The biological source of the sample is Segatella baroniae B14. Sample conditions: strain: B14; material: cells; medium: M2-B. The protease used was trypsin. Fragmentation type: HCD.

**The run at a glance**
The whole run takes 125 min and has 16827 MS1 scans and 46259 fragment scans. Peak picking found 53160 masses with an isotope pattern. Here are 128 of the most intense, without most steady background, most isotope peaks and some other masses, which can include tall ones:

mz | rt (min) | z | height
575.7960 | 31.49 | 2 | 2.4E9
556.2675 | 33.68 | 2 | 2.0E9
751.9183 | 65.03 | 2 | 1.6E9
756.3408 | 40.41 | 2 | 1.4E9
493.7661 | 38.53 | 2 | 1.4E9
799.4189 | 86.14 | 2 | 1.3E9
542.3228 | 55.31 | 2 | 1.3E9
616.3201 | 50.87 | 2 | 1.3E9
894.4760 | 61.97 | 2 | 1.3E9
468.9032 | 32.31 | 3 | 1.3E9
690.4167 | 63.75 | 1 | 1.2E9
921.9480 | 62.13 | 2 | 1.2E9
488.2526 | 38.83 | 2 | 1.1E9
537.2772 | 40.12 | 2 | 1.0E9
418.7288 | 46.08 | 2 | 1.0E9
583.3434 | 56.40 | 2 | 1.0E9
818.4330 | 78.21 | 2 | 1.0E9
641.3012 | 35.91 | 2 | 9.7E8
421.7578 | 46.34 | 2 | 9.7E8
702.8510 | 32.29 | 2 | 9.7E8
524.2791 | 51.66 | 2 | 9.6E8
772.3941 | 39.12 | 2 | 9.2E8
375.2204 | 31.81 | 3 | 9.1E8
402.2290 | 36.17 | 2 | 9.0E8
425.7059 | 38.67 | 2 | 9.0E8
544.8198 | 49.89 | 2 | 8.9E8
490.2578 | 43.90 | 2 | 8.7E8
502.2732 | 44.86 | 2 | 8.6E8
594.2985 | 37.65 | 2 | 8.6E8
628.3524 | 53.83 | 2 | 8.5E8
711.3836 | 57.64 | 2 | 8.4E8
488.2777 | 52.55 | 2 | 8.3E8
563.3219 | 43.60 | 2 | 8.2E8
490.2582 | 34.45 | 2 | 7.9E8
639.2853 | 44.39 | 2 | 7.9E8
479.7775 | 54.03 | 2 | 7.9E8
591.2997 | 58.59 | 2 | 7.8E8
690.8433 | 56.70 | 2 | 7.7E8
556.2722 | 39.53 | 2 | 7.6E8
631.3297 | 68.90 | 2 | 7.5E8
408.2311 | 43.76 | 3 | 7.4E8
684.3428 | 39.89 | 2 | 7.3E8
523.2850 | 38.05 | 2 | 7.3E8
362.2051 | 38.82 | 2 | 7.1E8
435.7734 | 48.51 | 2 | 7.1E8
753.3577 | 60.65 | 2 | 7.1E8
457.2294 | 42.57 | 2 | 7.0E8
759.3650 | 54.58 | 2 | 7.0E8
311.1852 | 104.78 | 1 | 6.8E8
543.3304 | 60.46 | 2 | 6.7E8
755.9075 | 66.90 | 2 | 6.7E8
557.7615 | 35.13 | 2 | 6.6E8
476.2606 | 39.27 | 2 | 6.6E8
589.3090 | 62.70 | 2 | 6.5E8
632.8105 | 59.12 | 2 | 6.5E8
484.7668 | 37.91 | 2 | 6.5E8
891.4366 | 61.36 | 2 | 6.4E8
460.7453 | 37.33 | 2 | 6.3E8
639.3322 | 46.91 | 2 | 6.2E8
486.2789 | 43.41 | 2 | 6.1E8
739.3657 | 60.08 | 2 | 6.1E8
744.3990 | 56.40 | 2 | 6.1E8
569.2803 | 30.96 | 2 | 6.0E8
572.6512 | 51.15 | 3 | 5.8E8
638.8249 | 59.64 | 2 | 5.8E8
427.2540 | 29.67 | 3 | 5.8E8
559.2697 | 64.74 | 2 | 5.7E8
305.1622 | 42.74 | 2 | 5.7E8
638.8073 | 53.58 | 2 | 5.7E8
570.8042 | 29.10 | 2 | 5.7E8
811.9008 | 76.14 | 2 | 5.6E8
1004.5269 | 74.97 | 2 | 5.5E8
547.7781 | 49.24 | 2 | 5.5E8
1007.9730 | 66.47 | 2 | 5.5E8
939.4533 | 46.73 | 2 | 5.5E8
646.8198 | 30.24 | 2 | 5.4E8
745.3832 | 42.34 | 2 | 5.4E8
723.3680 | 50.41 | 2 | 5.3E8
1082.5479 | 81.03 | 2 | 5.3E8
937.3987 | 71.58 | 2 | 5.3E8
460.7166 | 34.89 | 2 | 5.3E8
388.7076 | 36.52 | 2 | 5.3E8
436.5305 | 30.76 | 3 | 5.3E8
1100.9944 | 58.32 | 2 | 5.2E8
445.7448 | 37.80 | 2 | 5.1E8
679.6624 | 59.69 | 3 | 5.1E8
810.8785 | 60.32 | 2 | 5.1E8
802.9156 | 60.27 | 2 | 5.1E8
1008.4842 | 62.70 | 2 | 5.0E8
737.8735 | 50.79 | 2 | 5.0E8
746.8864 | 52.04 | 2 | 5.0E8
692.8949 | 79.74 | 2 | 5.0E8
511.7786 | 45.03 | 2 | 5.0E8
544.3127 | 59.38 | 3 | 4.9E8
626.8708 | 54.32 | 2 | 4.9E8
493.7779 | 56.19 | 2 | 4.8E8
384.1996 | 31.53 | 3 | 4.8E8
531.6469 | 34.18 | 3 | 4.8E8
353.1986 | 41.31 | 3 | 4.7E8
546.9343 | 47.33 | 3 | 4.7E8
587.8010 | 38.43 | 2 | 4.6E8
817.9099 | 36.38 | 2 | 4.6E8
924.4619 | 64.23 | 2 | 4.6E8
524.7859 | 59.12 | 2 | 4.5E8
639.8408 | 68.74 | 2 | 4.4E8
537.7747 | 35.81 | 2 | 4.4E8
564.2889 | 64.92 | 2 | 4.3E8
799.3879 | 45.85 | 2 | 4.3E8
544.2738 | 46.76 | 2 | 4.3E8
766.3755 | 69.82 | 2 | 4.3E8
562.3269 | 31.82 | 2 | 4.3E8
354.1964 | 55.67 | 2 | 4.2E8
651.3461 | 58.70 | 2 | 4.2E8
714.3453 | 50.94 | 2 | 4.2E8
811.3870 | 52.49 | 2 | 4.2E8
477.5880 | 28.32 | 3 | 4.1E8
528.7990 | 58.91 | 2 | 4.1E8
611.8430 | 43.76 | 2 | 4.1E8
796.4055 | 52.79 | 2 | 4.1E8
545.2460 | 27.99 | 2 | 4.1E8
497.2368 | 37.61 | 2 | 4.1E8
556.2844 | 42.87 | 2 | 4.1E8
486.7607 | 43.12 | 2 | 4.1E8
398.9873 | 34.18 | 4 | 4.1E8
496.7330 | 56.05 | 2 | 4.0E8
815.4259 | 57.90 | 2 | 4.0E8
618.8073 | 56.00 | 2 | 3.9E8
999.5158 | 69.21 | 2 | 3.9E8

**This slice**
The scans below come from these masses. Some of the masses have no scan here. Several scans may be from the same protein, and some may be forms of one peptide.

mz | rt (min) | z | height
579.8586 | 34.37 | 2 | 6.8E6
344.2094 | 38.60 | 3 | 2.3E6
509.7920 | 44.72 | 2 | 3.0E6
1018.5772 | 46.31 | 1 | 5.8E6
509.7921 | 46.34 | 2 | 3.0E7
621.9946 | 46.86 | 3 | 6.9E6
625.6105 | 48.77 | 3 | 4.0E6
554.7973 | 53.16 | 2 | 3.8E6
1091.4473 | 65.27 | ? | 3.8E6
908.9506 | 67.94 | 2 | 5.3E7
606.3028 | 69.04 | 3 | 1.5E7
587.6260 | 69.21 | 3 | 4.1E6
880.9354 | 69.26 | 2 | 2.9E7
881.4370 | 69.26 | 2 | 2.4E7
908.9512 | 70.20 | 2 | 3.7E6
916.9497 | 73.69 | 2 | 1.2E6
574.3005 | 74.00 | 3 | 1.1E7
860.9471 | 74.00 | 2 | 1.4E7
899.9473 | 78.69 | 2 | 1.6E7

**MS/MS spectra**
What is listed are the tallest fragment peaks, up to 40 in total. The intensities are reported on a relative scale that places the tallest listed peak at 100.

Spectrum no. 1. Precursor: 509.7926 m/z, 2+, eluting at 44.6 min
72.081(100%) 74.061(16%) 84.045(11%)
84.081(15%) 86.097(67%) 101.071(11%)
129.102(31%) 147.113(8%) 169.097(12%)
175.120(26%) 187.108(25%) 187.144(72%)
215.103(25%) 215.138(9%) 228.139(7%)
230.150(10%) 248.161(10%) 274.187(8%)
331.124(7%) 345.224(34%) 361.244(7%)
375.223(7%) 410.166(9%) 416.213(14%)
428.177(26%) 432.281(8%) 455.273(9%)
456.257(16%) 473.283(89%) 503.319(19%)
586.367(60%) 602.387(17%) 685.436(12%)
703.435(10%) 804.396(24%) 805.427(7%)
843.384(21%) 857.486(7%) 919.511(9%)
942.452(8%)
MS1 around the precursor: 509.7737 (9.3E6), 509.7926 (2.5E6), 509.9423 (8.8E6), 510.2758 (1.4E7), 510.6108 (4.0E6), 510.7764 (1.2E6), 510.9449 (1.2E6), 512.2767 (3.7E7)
Fragment matches: 72.081 imm. V, 74.061 imm. T, 84.081 imm. K-NH3, 86.097 imm. L/I, 129.102 y(1)-H2O, 147.113 y(1), 187.108 a(2), 215.103 b(2), 230.150 y(2)-H2O, 248.161 y(2), 361.244 y(3), 432.281 y(4), 503.319 y(5), 602.387 y(6), 703.435 y(7), 919.511 y(9)
Candidate: VDTTVAALTK
ID confidence: secure
Probable co-eluting peptide: TKGEPGTGDVIQAVR (3+, m/z 509.94): 175.120 y(1), 274.187 y(2), 345.224 y(3), 416.213 b(4), 473.283 y(4), 586.367 y(5), 685.436 y(6), 843.384 b(9), 857.486 y(8), 942.452 b(10)

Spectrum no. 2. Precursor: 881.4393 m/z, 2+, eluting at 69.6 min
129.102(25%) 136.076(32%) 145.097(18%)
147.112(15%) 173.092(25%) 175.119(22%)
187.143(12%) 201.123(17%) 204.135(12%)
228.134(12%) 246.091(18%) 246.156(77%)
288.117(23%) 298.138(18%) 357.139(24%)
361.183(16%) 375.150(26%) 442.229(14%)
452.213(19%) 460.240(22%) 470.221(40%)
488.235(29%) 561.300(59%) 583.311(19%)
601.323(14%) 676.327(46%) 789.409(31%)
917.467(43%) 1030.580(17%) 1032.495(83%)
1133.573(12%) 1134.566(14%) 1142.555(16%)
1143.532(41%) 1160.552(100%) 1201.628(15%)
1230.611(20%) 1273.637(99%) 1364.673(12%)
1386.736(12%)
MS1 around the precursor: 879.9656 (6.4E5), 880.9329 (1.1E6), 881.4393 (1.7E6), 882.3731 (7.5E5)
Fragment matches: 145.097 a(2), 173.092 b(2), 175.119 y(1), 201.123 internal SL, 246.156 y(2), 288.117 b(3), 357.139 b(4)-H2O, 361.183 y(3), 375.150 b(4), 460.240 a(5), 470.221 b(5)-H2O, 488.235 b(5), 561.300 y(5), 583.311 b(6)-H2O, 601.323 b(6), 676.327 y(6), 789.409 y(7), 917.467 y(8), 1032.495 y(9), 1143.532 y(10)-NH3, 1160.552 y(10), 1273.637 y(11)
Candidate: TADSLLQDQIDSLDAR picked at isotope +1
ID confidence: secure

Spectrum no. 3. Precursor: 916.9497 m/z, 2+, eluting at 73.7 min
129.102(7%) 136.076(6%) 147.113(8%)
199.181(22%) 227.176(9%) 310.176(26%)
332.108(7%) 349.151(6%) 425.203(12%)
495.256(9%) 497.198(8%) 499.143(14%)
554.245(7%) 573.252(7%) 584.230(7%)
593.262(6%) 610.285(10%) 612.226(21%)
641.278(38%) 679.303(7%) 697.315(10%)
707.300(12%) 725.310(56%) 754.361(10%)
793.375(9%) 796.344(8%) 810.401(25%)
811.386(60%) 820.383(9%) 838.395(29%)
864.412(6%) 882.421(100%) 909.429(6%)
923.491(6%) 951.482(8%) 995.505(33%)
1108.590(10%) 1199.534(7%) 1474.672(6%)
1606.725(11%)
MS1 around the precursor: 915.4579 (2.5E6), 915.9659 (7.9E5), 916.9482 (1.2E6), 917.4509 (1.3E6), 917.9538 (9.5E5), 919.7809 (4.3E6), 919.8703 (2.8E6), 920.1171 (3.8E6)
Fragment matches: 129.102 y(1)-H2O, 136.076 imm. Y, 147.113 y(1), 199.181 a(2), 227.176 b(2), 310.176 y(2), 332.108 internal SED, 425.203 y(3), 495.256 b(4), 497.198 internal LDH[Oxidation]D, 499.143 internal DH[Oxidation]DD, 554.245 y(4), 610.285 b(5), 641.278 y(5), 697.315 a(6), 707.300 b(6)-H2O, 725.310 b(6), 754.361 y(6), 793.375 y(7)-H2O, 810.401 a(7), 811.386 y(7), 820.383 b(7)-H2O, 838.395 b(7), 864.412 y(8)-H2O, 882.421 y(8), 951.482 b(8), 995.505 y(9), 1108.590 y(10), 1474.672 y(13)-NH3, 1606.725 y(14)
Candidate: LLDH[Oxidation]DDLIAGLSEDYK
ID confidence: favoured

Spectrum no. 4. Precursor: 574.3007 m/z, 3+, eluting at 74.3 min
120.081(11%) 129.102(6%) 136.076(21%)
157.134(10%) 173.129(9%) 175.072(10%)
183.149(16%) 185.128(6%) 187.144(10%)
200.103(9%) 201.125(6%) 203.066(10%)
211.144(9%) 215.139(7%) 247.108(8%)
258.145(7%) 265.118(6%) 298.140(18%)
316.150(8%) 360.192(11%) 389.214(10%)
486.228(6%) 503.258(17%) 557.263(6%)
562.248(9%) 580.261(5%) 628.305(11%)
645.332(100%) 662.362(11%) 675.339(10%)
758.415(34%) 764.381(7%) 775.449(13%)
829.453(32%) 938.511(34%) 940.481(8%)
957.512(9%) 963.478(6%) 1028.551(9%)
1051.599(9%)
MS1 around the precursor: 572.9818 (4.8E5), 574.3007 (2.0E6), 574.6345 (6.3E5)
Fragment matches: 129.102 y(1)-H2O, 136.076 imm. Y, 157.134 internal LA-CO, 173.129 internal SI-CO, 175.072 a(2), 185.128 internal LA, 187.144 internal TL-CO, 200.103 internal AQ, 201.125 internal SI, 203.066 b(2), 215.139 internal TL, 247.108 internal YT-H2O, 258.145 y(2)-NH3, 265.118 internal YT, 298.140 b(3)-H2O, 316.150 b(3), 389.214 y(3), 486.228 y(4)-NH3, 503.258 y(4), 557.263 y(5)-NH3, 562.248 b(5)-H2O, 580.261 b(5), 628.305 y(6)-NH3, 645.332 y(6), 675.339 b(6)-H2O, 758.415 y(7), 764.381 b(7), 829.453 y(8), 940.481 y(9)-NH3, 957.512 y(9), 963.478 b(9), 1028.551 y(10)
Candidate: DSIYTLAQAIAANNQK
ID confidence: secure

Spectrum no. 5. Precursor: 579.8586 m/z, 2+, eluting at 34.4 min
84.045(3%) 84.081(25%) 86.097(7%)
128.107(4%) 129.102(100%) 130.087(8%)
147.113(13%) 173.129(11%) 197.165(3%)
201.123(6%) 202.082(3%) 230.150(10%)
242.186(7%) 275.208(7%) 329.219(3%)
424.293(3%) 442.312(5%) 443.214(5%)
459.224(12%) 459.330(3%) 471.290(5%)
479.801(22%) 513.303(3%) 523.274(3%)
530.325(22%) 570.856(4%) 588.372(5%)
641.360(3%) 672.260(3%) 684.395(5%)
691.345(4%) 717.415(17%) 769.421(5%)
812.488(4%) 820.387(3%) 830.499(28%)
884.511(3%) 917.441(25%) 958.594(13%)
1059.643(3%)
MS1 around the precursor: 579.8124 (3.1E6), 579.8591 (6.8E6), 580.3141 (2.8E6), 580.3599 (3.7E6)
Fragment matches: 84.045 imm. E-H2O, 84.081 imm. K-NH3, 86.097 imm. L/I, 129.102 y(1)-H2O, 130.087 y(1)-NH3, 147.113 y(1), 173.129 a(2), 201.123 b(2), 230.150 internal TK, 242.186 internal KI, 275.208 y(2), 329.219 b(3), 424.293 b(4)-H2O, 443.214 internal IEEA, 459.330 y(4), 471.290 y(8)-NH3^2, 479.801 y(8)^2, 530.325 y(9)^2, 570.856 parent-H2O^2, 588.372 y(5), 717.415 y(6), 812.488 y(7)-H2O, 830.499 y(7), 884.511 b(8), 958.594 y(8), 1059.643 y(9)
Candidate: VTKIEEALKK
ID confidence: secure

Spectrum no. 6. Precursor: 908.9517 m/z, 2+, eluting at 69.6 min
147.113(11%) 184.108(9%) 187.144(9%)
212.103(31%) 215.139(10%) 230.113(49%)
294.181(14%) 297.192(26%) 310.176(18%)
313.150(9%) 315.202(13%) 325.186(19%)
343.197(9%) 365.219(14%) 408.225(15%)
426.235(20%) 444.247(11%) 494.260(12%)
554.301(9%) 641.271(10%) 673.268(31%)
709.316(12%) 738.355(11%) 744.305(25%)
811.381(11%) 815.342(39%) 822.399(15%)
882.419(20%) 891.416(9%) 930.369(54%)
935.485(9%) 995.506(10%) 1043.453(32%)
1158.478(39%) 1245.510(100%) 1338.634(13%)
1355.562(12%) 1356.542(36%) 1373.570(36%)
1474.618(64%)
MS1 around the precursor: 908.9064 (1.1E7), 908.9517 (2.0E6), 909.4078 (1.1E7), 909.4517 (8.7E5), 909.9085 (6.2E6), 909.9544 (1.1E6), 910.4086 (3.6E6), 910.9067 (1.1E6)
Fragment matches: 147.113 y(1), 310.176 y(2), 641.271 y(5), 709.316 b(6), 738.355 y(13)^2, 811.381 y(7), 822.399 b(7), 882.419 y(8), 935.485 b(8), 995.506 y(9), 1338.634 y(12)
Candidate: LLDHDDLIAGLSEDYK
ID confidence: secure

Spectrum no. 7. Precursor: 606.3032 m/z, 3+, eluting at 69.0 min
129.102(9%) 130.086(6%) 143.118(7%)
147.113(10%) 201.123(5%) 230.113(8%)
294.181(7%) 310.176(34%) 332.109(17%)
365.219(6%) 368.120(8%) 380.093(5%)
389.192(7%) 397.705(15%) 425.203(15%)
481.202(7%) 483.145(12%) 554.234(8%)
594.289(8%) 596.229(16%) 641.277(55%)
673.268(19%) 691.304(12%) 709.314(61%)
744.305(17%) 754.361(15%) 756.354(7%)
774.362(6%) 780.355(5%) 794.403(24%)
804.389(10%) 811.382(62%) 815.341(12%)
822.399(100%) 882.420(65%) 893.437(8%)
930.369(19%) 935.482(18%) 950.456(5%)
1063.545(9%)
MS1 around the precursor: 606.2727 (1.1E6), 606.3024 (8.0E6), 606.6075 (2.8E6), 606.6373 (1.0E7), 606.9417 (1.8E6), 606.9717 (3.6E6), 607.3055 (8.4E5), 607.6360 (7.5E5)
Same neutral mass as scan 6, in a different charge state. The peaks in common include scan 6's b(6), b(7), b(8), y(1), y(2), y(5), y(7) and y(8).
Fragment matches: 129.102 y(1)-H2O, 130.086 y(1)-NH3, 147.113 y(1), 201.123 internal LS, 310.176 y(2), 332.109 internal SED, 368.120 internal DHD, 425.203 y(3), 481.202 internal LDHD, 483.145 internal DHDD, 594.289 b(5), 641.277 y(5), 691.304 b(6)-H2O, 709.314 b(6), 754.361 y(6), 794.403 a(7), 804.389 b(7)-H2O, 811.382 y(7), 822.399 b(7), 882.420 y(8), 935.482 b(8), 1063.545 b(10)
Candidate: LLDHDDLIAGLSEDYK
ID confidence: secure

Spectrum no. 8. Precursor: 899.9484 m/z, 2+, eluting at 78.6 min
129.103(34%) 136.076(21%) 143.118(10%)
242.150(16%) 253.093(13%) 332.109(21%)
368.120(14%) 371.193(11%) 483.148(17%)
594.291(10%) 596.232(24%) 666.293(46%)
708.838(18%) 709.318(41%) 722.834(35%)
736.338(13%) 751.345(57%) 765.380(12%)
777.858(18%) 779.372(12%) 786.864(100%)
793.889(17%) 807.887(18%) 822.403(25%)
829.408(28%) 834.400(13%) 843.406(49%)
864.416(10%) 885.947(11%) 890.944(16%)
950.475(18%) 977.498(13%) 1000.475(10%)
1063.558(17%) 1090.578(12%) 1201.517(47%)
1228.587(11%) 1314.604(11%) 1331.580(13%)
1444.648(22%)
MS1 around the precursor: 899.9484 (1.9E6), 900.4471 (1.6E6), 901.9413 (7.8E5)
Fragment matches: 129.103 y(1)-H2O, 136.076 imm. Y, 242.150 internal IAG, 368.120 internal DHD, 483.148 internal DHDD, 594.291 b(5), 709.318 b(6), 777.858 y(14)-H2O^2, 786.864 y(14)^2, 822.403 b(7), 834.400 y(15)-H2O^2, 843.406 y(15)^2, 864.416 y(8), 890.944 parent-H2O^2, 977.498 y(9), 1063.558 b(10), 1090.578 y(10)
Candidate: LLDHDDLIAGLSED[Dehydrated]YK
ID confidence: outside chance
Also possible: LLDHDDLIAGLS[Dehydrated]EDYK, outside chance; LLDHDDLIAGLSE[Dehydrated]DYK, outside chance

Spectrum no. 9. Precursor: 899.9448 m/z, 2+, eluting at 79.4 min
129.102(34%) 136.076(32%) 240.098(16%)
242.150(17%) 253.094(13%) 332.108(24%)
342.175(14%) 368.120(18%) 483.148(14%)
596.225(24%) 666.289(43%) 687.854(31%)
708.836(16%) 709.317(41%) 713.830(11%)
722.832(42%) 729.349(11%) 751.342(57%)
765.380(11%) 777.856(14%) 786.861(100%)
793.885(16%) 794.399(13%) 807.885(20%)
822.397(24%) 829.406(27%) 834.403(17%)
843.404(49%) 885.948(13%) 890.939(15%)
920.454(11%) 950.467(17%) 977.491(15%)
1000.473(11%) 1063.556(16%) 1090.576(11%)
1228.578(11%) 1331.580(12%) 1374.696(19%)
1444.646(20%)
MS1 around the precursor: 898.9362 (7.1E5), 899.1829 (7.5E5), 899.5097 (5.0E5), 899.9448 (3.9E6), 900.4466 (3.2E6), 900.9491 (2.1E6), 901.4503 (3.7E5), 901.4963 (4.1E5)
Fragment matches: 129.102 y(1)-H2O, 136.076 imm. Y, 242.150 internal IAG, 253.094 internal DH, 368.120 internal DHD, 483.148 internal DHDD, 687.854 b(13)^2, 709.317 b(6), 729.349 y(13)^2, 777.856 y(14)-H2O^2, 786.861 y(14)^2, 794.399 a(7), 822.397 b(7), 834.403 y(15)-H2O^2, 843.404 y(15)^2, 890.939 parent-H2O^2, 977.491 y(9), 1090.576 y(10), 1374.696 b(13)
Candidate: LLDHDDLIAGLS[Dehydrated]EDYK
ID confidence: outside chance
Also possible: LLDHDDLIAGLSE[Dehydrated]DYK, outside chance; LLDHDDLIAGLSED[Dehydrated]YK, outside chance

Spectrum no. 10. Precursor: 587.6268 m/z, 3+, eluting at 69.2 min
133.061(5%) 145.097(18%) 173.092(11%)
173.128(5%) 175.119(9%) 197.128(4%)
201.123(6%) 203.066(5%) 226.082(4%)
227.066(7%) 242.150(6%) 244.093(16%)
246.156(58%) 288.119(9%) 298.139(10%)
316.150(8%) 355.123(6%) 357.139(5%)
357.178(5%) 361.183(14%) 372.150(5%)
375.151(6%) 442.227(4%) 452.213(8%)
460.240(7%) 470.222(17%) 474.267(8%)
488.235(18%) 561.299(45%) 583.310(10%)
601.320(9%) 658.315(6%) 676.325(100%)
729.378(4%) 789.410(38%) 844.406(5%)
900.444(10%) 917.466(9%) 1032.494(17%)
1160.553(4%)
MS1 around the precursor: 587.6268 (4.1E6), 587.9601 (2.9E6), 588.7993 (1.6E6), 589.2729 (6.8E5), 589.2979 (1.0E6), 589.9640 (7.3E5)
Fragment matches: 145.097 a(2), 173.092 b(2), 173.128 internal SL-CO, 175.119 y(1), 201.123 internal SL, 203.066 internal DS, 242.150 internal LQ, 244.093 internal QD, 246.156 y(2), 288.119 b(3), 298.139 internal DSL-H2O, 316.150 internal DSL, 357.139 b(4)-H2O, 357.178 internal LQD, 361.183 y(3), 372.150 internal QDQ, 375.151 b(4), 460.240 a(5), 470.222 b(5)-H2O, 474.267 y(4), 488.235 b(5), 561.299 y(5), 583.310 b(6)-H2O, 601.320 b(6), 658.315 y(6)-H2O, 676.325 y(6), 729.378 b(7), 789.410 y(7), 844.406 b(8), 900.444 y(8)-NH3, 917.466 y(8), 1032.494 y(9), 1160.553 y(10)
Candidate: TADSLLQDQIDSLDAR
ID confidence: secure

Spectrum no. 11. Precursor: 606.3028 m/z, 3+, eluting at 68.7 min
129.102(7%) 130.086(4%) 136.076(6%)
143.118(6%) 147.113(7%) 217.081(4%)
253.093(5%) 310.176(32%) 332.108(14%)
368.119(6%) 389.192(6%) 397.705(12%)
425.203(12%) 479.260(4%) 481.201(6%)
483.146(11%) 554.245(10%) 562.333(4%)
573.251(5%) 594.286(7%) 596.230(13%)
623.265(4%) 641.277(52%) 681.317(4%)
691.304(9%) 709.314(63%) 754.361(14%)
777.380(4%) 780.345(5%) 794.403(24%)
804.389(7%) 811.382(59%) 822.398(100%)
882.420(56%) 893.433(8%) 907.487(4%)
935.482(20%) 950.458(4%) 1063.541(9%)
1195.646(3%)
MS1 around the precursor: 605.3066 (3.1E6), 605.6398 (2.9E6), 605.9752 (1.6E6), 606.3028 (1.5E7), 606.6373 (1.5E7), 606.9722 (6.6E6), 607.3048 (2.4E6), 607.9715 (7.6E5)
The same precursor as scan 7 and at about the same time. Shared peaks include scan 7's b(10), y(1), y(2), y(3), y(5), y(6), y(7) and y(8).
Fragment matches: 129.102 y(1)-H2O, 130.086 y(1)-NH3, 136.076 imm. Y, 147.113 y(1), 217.081 internal SE, 253.093 internal DH, 310.176 y(2), 332.108 internal SED, 368.119 internal DHD, 425.203 y(3), 479.260 b(4), 481.201 internal LDHD, 483.146 internal DHDD, 554.245 y(4), 594.286 b(5), 623.265 y(5)-H2O, 641.277 y(5), 681.317 a(6), 691.304 b(6)-H2O, 709.314 b(6), 754.361 y(6), 794.403 a(7), 804.389 b(7)-H2O, 811.382 y(7), 822.398 b(7), 882.420 y(8), 907.487 a(8), 935.482 b(8), 1063.541 b(10)
Candidate: LLDHDDLIAGLSEDYK
ID confidence: secure

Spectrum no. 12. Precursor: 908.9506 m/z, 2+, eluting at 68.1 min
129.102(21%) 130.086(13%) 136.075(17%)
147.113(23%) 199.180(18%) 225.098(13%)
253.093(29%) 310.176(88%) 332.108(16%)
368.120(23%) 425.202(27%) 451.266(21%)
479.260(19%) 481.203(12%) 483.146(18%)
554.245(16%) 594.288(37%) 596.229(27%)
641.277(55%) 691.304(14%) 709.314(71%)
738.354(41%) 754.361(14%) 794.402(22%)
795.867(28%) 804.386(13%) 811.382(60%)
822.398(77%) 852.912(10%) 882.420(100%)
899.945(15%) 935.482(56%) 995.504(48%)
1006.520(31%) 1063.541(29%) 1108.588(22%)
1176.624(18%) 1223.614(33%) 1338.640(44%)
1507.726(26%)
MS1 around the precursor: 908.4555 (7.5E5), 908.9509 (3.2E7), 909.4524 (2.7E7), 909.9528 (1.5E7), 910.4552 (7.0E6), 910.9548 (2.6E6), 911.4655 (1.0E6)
Same neutral mass as scan 11, at another charge. The peaks in common include scan 11's y(1), y(2), y(3), y(4), y(5), y(6), y(7) and y(8).
Fragment matches: 129.102 y(1)-H2O, 130.086 y(1)-NH3, 136.075 imm. Y, 147.113 y(1), 199.180 a(2), 225.098 internal DH-CO, 253.093 internal DH, 310.176 y(2), 332.108 internal SED, 368.120 internal DHD, 425.202 y(3), 451.266 a(4), 479.260 b(4), 481.203 internal LDHD, 483.146 internal DHDD, 554.245 y(4), 594.288 b(5), 641.277 y(5), 691.304 b(6)-H2O, 709.314 b(6), 738.354 y(13)^2, 754.361 y(6), 794.402 a(7), 795.867 y(14)^2, 804.386 b(7)-H2O, 811.382 y(7), 822.398 b(7), 882.420 y(8), 899.945 parent-H2O^2, 935.482 b(8), 995.504 y(9), 1006.520 b(9), 1063.541 b(10), 1108.588 y(10), 1176.624 b(11), 1223.614 y(11), 1338.640 y(12), 1507.726 b(14)
Candidate: LLDHDDLIAGLSEDYK
ID confidence: secure

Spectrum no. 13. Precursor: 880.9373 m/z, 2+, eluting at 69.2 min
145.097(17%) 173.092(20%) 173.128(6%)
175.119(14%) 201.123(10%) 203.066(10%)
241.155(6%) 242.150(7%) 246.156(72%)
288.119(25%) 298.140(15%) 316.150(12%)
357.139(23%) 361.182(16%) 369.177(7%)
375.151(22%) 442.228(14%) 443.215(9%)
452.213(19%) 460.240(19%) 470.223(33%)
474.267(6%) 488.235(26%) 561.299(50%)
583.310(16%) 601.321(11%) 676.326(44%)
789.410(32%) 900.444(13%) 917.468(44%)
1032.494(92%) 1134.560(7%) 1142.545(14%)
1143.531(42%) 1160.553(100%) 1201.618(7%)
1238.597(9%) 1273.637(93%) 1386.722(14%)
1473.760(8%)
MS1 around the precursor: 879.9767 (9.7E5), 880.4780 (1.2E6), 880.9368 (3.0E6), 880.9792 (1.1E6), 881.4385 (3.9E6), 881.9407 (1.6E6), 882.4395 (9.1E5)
The same neutral mass as scan 10, at another charge and at about the same time. The peaks in common include scan 10's y(3), y(4), y(5), y(6), y(7), y(8), y(9) and y(10).
Fragment matches: 145.097 a(2), 173.092 b(2), 173.128 internal SL-CO, 175.119 y(1), 201.123 internal SL, 203.066 internal DS, 242.150 internal LQ, 246.156 y(2), 288.119 b(3), 298.140 internal DSL-H2O, 316.150 internal DSL, 357.139 b(4)-H2O, 361.182 y(3), 375.151 b(4), 460.240 a(5), 470.223 b(5)-H2O, 474.267 y(4), 488.235 b(5), 561.299 y(5), 583.310 b(6)-H2O, 601.321 b(6), 676.326 y(6), 789.410 y(7), 900.444 y(8)-NH3, 917.468 y(8), 1032.494 y(9), 1142.545 y(10)-H2O, 1143.531 y(10)-NH3, 1160.553 y(10), 1273.637 y(11), 1386.722 y(12), 1473.760 y(13)
Candidate: TADSLLQDQIDSLDAR
ID confidence: secure

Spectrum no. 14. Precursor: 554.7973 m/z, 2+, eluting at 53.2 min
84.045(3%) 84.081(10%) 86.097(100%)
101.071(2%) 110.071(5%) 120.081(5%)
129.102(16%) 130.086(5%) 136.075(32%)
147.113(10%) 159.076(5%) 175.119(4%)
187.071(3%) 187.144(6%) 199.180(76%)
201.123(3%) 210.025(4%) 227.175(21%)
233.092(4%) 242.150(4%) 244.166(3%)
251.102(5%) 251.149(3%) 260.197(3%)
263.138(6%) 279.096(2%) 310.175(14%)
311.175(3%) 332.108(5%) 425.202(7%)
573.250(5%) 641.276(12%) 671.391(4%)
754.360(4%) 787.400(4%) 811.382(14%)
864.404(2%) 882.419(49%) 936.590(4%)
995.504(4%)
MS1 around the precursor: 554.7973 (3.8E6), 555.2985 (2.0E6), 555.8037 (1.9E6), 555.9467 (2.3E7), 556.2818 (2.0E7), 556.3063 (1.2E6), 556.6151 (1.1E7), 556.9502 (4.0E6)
Relative to scan 11, this peptide measures about 708.31 Da lighter. Shared peaks include scan 11's y(1), y(2), y(3), y(5), y(6), y(7) and y(8). Shifted by that mass: that scan's b(8) to 227.175 (b(2) here).
Fragment matches: 84.045 imm. E-H2O, 84.081 imm. K-NH3, 86.097 imm. L/I, 129.102 y(1)-H2O, 130.086 y(1)-NH3, 136.075 imm. Y, 147.113 y(1), 199.180 a(2), 201.123 internal LS, 227.175 b(2), 242.150 internal IAG, 251.102 internal DY-CO, 279.096 internal DY, 310.175 y(2), 332.108 internal SED, 425.202 y(3), 641.276 y(5), 754.360 y(6), 811.382 y(7), 864.404 y(8)-H2O, 882.419 y(8), 995.504 y(9)
Candidate: LIAGLSEDYK
ID confidence: secure

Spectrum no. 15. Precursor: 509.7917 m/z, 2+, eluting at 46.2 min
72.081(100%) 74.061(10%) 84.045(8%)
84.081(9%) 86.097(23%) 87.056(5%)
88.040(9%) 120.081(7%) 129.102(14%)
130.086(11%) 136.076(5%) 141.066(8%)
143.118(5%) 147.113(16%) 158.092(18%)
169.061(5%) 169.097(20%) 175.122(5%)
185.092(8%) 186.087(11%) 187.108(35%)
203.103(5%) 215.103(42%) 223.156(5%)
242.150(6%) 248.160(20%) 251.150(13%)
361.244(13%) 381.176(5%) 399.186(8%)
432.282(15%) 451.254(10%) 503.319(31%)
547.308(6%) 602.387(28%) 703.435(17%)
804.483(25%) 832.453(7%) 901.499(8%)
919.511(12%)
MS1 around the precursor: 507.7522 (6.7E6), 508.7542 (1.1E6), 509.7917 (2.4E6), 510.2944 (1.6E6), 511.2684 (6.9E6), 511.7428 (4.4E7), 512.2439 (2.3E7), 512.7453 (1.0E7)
Same precursor as scan 1, but 2 min later. The peaks in common include that scan's y(1), y(2), y(3), y(4), y(5), y(6), y(7) and y(9).
Fragment matches: 72.081 imm. V, 74.061 imm. T, 84.081 imm. K-NH3, 86.097 imm. L/I, 88.040 imm. D, 129.102 y(1)-H2O, 130.086 y(1)-NH3, 147.113 y(1), 185.092 internal TT-H2O, 187.108 a(2), 203.103 internal TT, 215.103 b(2), 242.150 internal VAA, 248.160 y(2), 361.244 y(3), 399.186 b(4)-H2O, 432.282 y(4), 451.254 y(9)-H2O^2, 503.319 y(5), 602.387 y(6), 703.435 y(7), 804.483 y(8), 901.499 y(9)-H2O, 919.511 y(9)
Candidate: VDTTVAALTK
ID confidence: secure

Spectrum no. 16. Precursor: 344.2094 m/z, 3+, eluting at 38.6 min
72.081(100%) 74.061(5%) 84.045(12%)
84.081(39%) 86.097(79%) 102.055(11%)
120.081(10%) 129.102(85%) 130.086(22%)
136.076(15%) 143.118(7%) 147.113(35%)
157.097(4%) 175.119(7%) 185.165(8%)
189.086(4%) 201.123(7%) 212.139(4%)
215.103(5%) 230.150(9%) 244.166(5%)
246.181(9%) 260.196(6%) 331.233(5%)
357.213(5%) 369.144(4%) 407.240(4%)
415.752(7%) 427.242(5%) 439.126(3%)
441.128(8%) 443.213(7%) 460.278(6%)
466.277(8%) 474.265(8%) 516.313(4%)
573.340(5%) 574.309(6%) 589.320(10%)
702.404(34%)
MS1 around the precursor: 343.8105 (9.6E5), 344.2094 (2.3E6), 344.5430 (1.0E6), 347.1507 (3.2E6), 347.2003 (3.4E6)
Relative to scan 5, this peptide measures about 128.10 Da lighter. Shared peaks include that scan's b(2) and y(1). Moved by the same mass, divided by the ion's charge: that scan's y(4) to 331.233 (y(3) here), y(5) to 460.278 (y(4) here), y(6) to 589.320 (y(5) here), y(7) to 702.404 (y(6) here), y(8)^2 to 415.752 (y(7)^2 here).
Fragment matches: 72.081 imm. V, 74.061 y(1)^2, 84.045 imm. E-H2O, 84.081 imm. K-NH3, 86.097 imm. L/I, 102.055 imm. E, 129.102 y(1)-H2O, 130.086 y(1)-NH3, 147.113 y(1), 201.123 b(2), 212.139 internal TK-H2O, 230.150 internal TK, 260.196 y(2), 331.233 y(3), 407.240 y(7)-NH3^2, 415.752 y(7)^2, 443.213 internal IEEA, 460.278 y(4), 466.277 y(8)^2, 589.320 y(5), 702.404 y(6)
Candidate: VTKIEEALK
ID confidence: secure

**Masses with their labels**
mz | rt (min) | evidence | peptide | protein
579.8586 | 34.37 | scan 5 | VTKIEEALKK | Putative lipoprotein (D8DWD4)
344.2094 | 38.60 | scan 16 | VTKIEEALK | Putative lipoprotein (D8DWD4)
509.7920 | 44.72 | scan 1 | VDTTVAALTK | Putative lipoprotein (D8DWD4)
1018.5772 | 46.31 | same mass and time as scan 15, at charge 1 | VDTTVAALTK | Putative lipoprotein (D8DWD4)
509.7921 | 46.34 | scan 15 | VDTTVAALTK | Putative lipoprotein (D8DWD4)
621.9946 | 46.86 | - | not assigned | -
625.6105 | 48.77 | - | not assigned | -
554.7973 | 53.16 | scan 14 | LIAGLSEDYK | Putative lipoprotein (D8DWD4)
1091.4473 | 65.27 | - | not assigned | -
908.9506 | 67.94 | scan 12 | LLDHDDLIAGLSEDYK | Putative lipoprotein (D8DWD4)
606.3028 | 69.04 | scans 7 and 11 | LLDHDDLIAGLSEDYK | Putative lipoprotein (D8DWD4)
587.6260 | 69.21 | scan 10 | TADSLLQDQIDSLDAR | Putative lipoprotein (D8DWD4)
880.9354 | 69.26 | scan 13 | TADSLLQDQIDSLDAR | Putative lipoprotein (D8DWD4)
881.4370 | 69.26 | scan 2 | TADSLLQDQIDSLDAR picked at isotope +1 | Putative lipoprotein (D8DWD4)
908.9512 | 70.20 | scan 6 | LLDHDDLIAGLSEDYK | Putative lipoprotein (D8DWD4)
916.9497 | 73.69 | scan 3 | LLDH[Oxidation]DDLIAGLSEDYK (uncertain) | Putative lipoprotein (D8DWD4), if the peptide is right
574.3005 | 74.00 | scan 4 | DSIYTLAQAIAANNQK | Putative lipoprotein (D8DWD4)
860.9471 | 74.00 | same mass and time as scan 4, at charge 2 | DSIYTLAQAIAANNQK | Putative lipoprotein (D8DWD4)
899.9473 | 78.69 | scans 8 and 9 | LLDHDDLIAGLSED[Dehydrated]YK (only a guess) | Putative lipoprotein (D8DWD4), if the peptide is right

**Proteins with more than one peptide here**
- Scans 1, 2, 4, 5, 6, 7, 10, 11, 12, 13, 14, 15 and 16: 7 peptides of Putative lipoprotein (PBR_1964, D8DWD4, Segatella baroniae). These scans cover residues 64-95, 130-139 and 143-168 of its 637 residues. Scans 3, 8 and 9 may belong here too.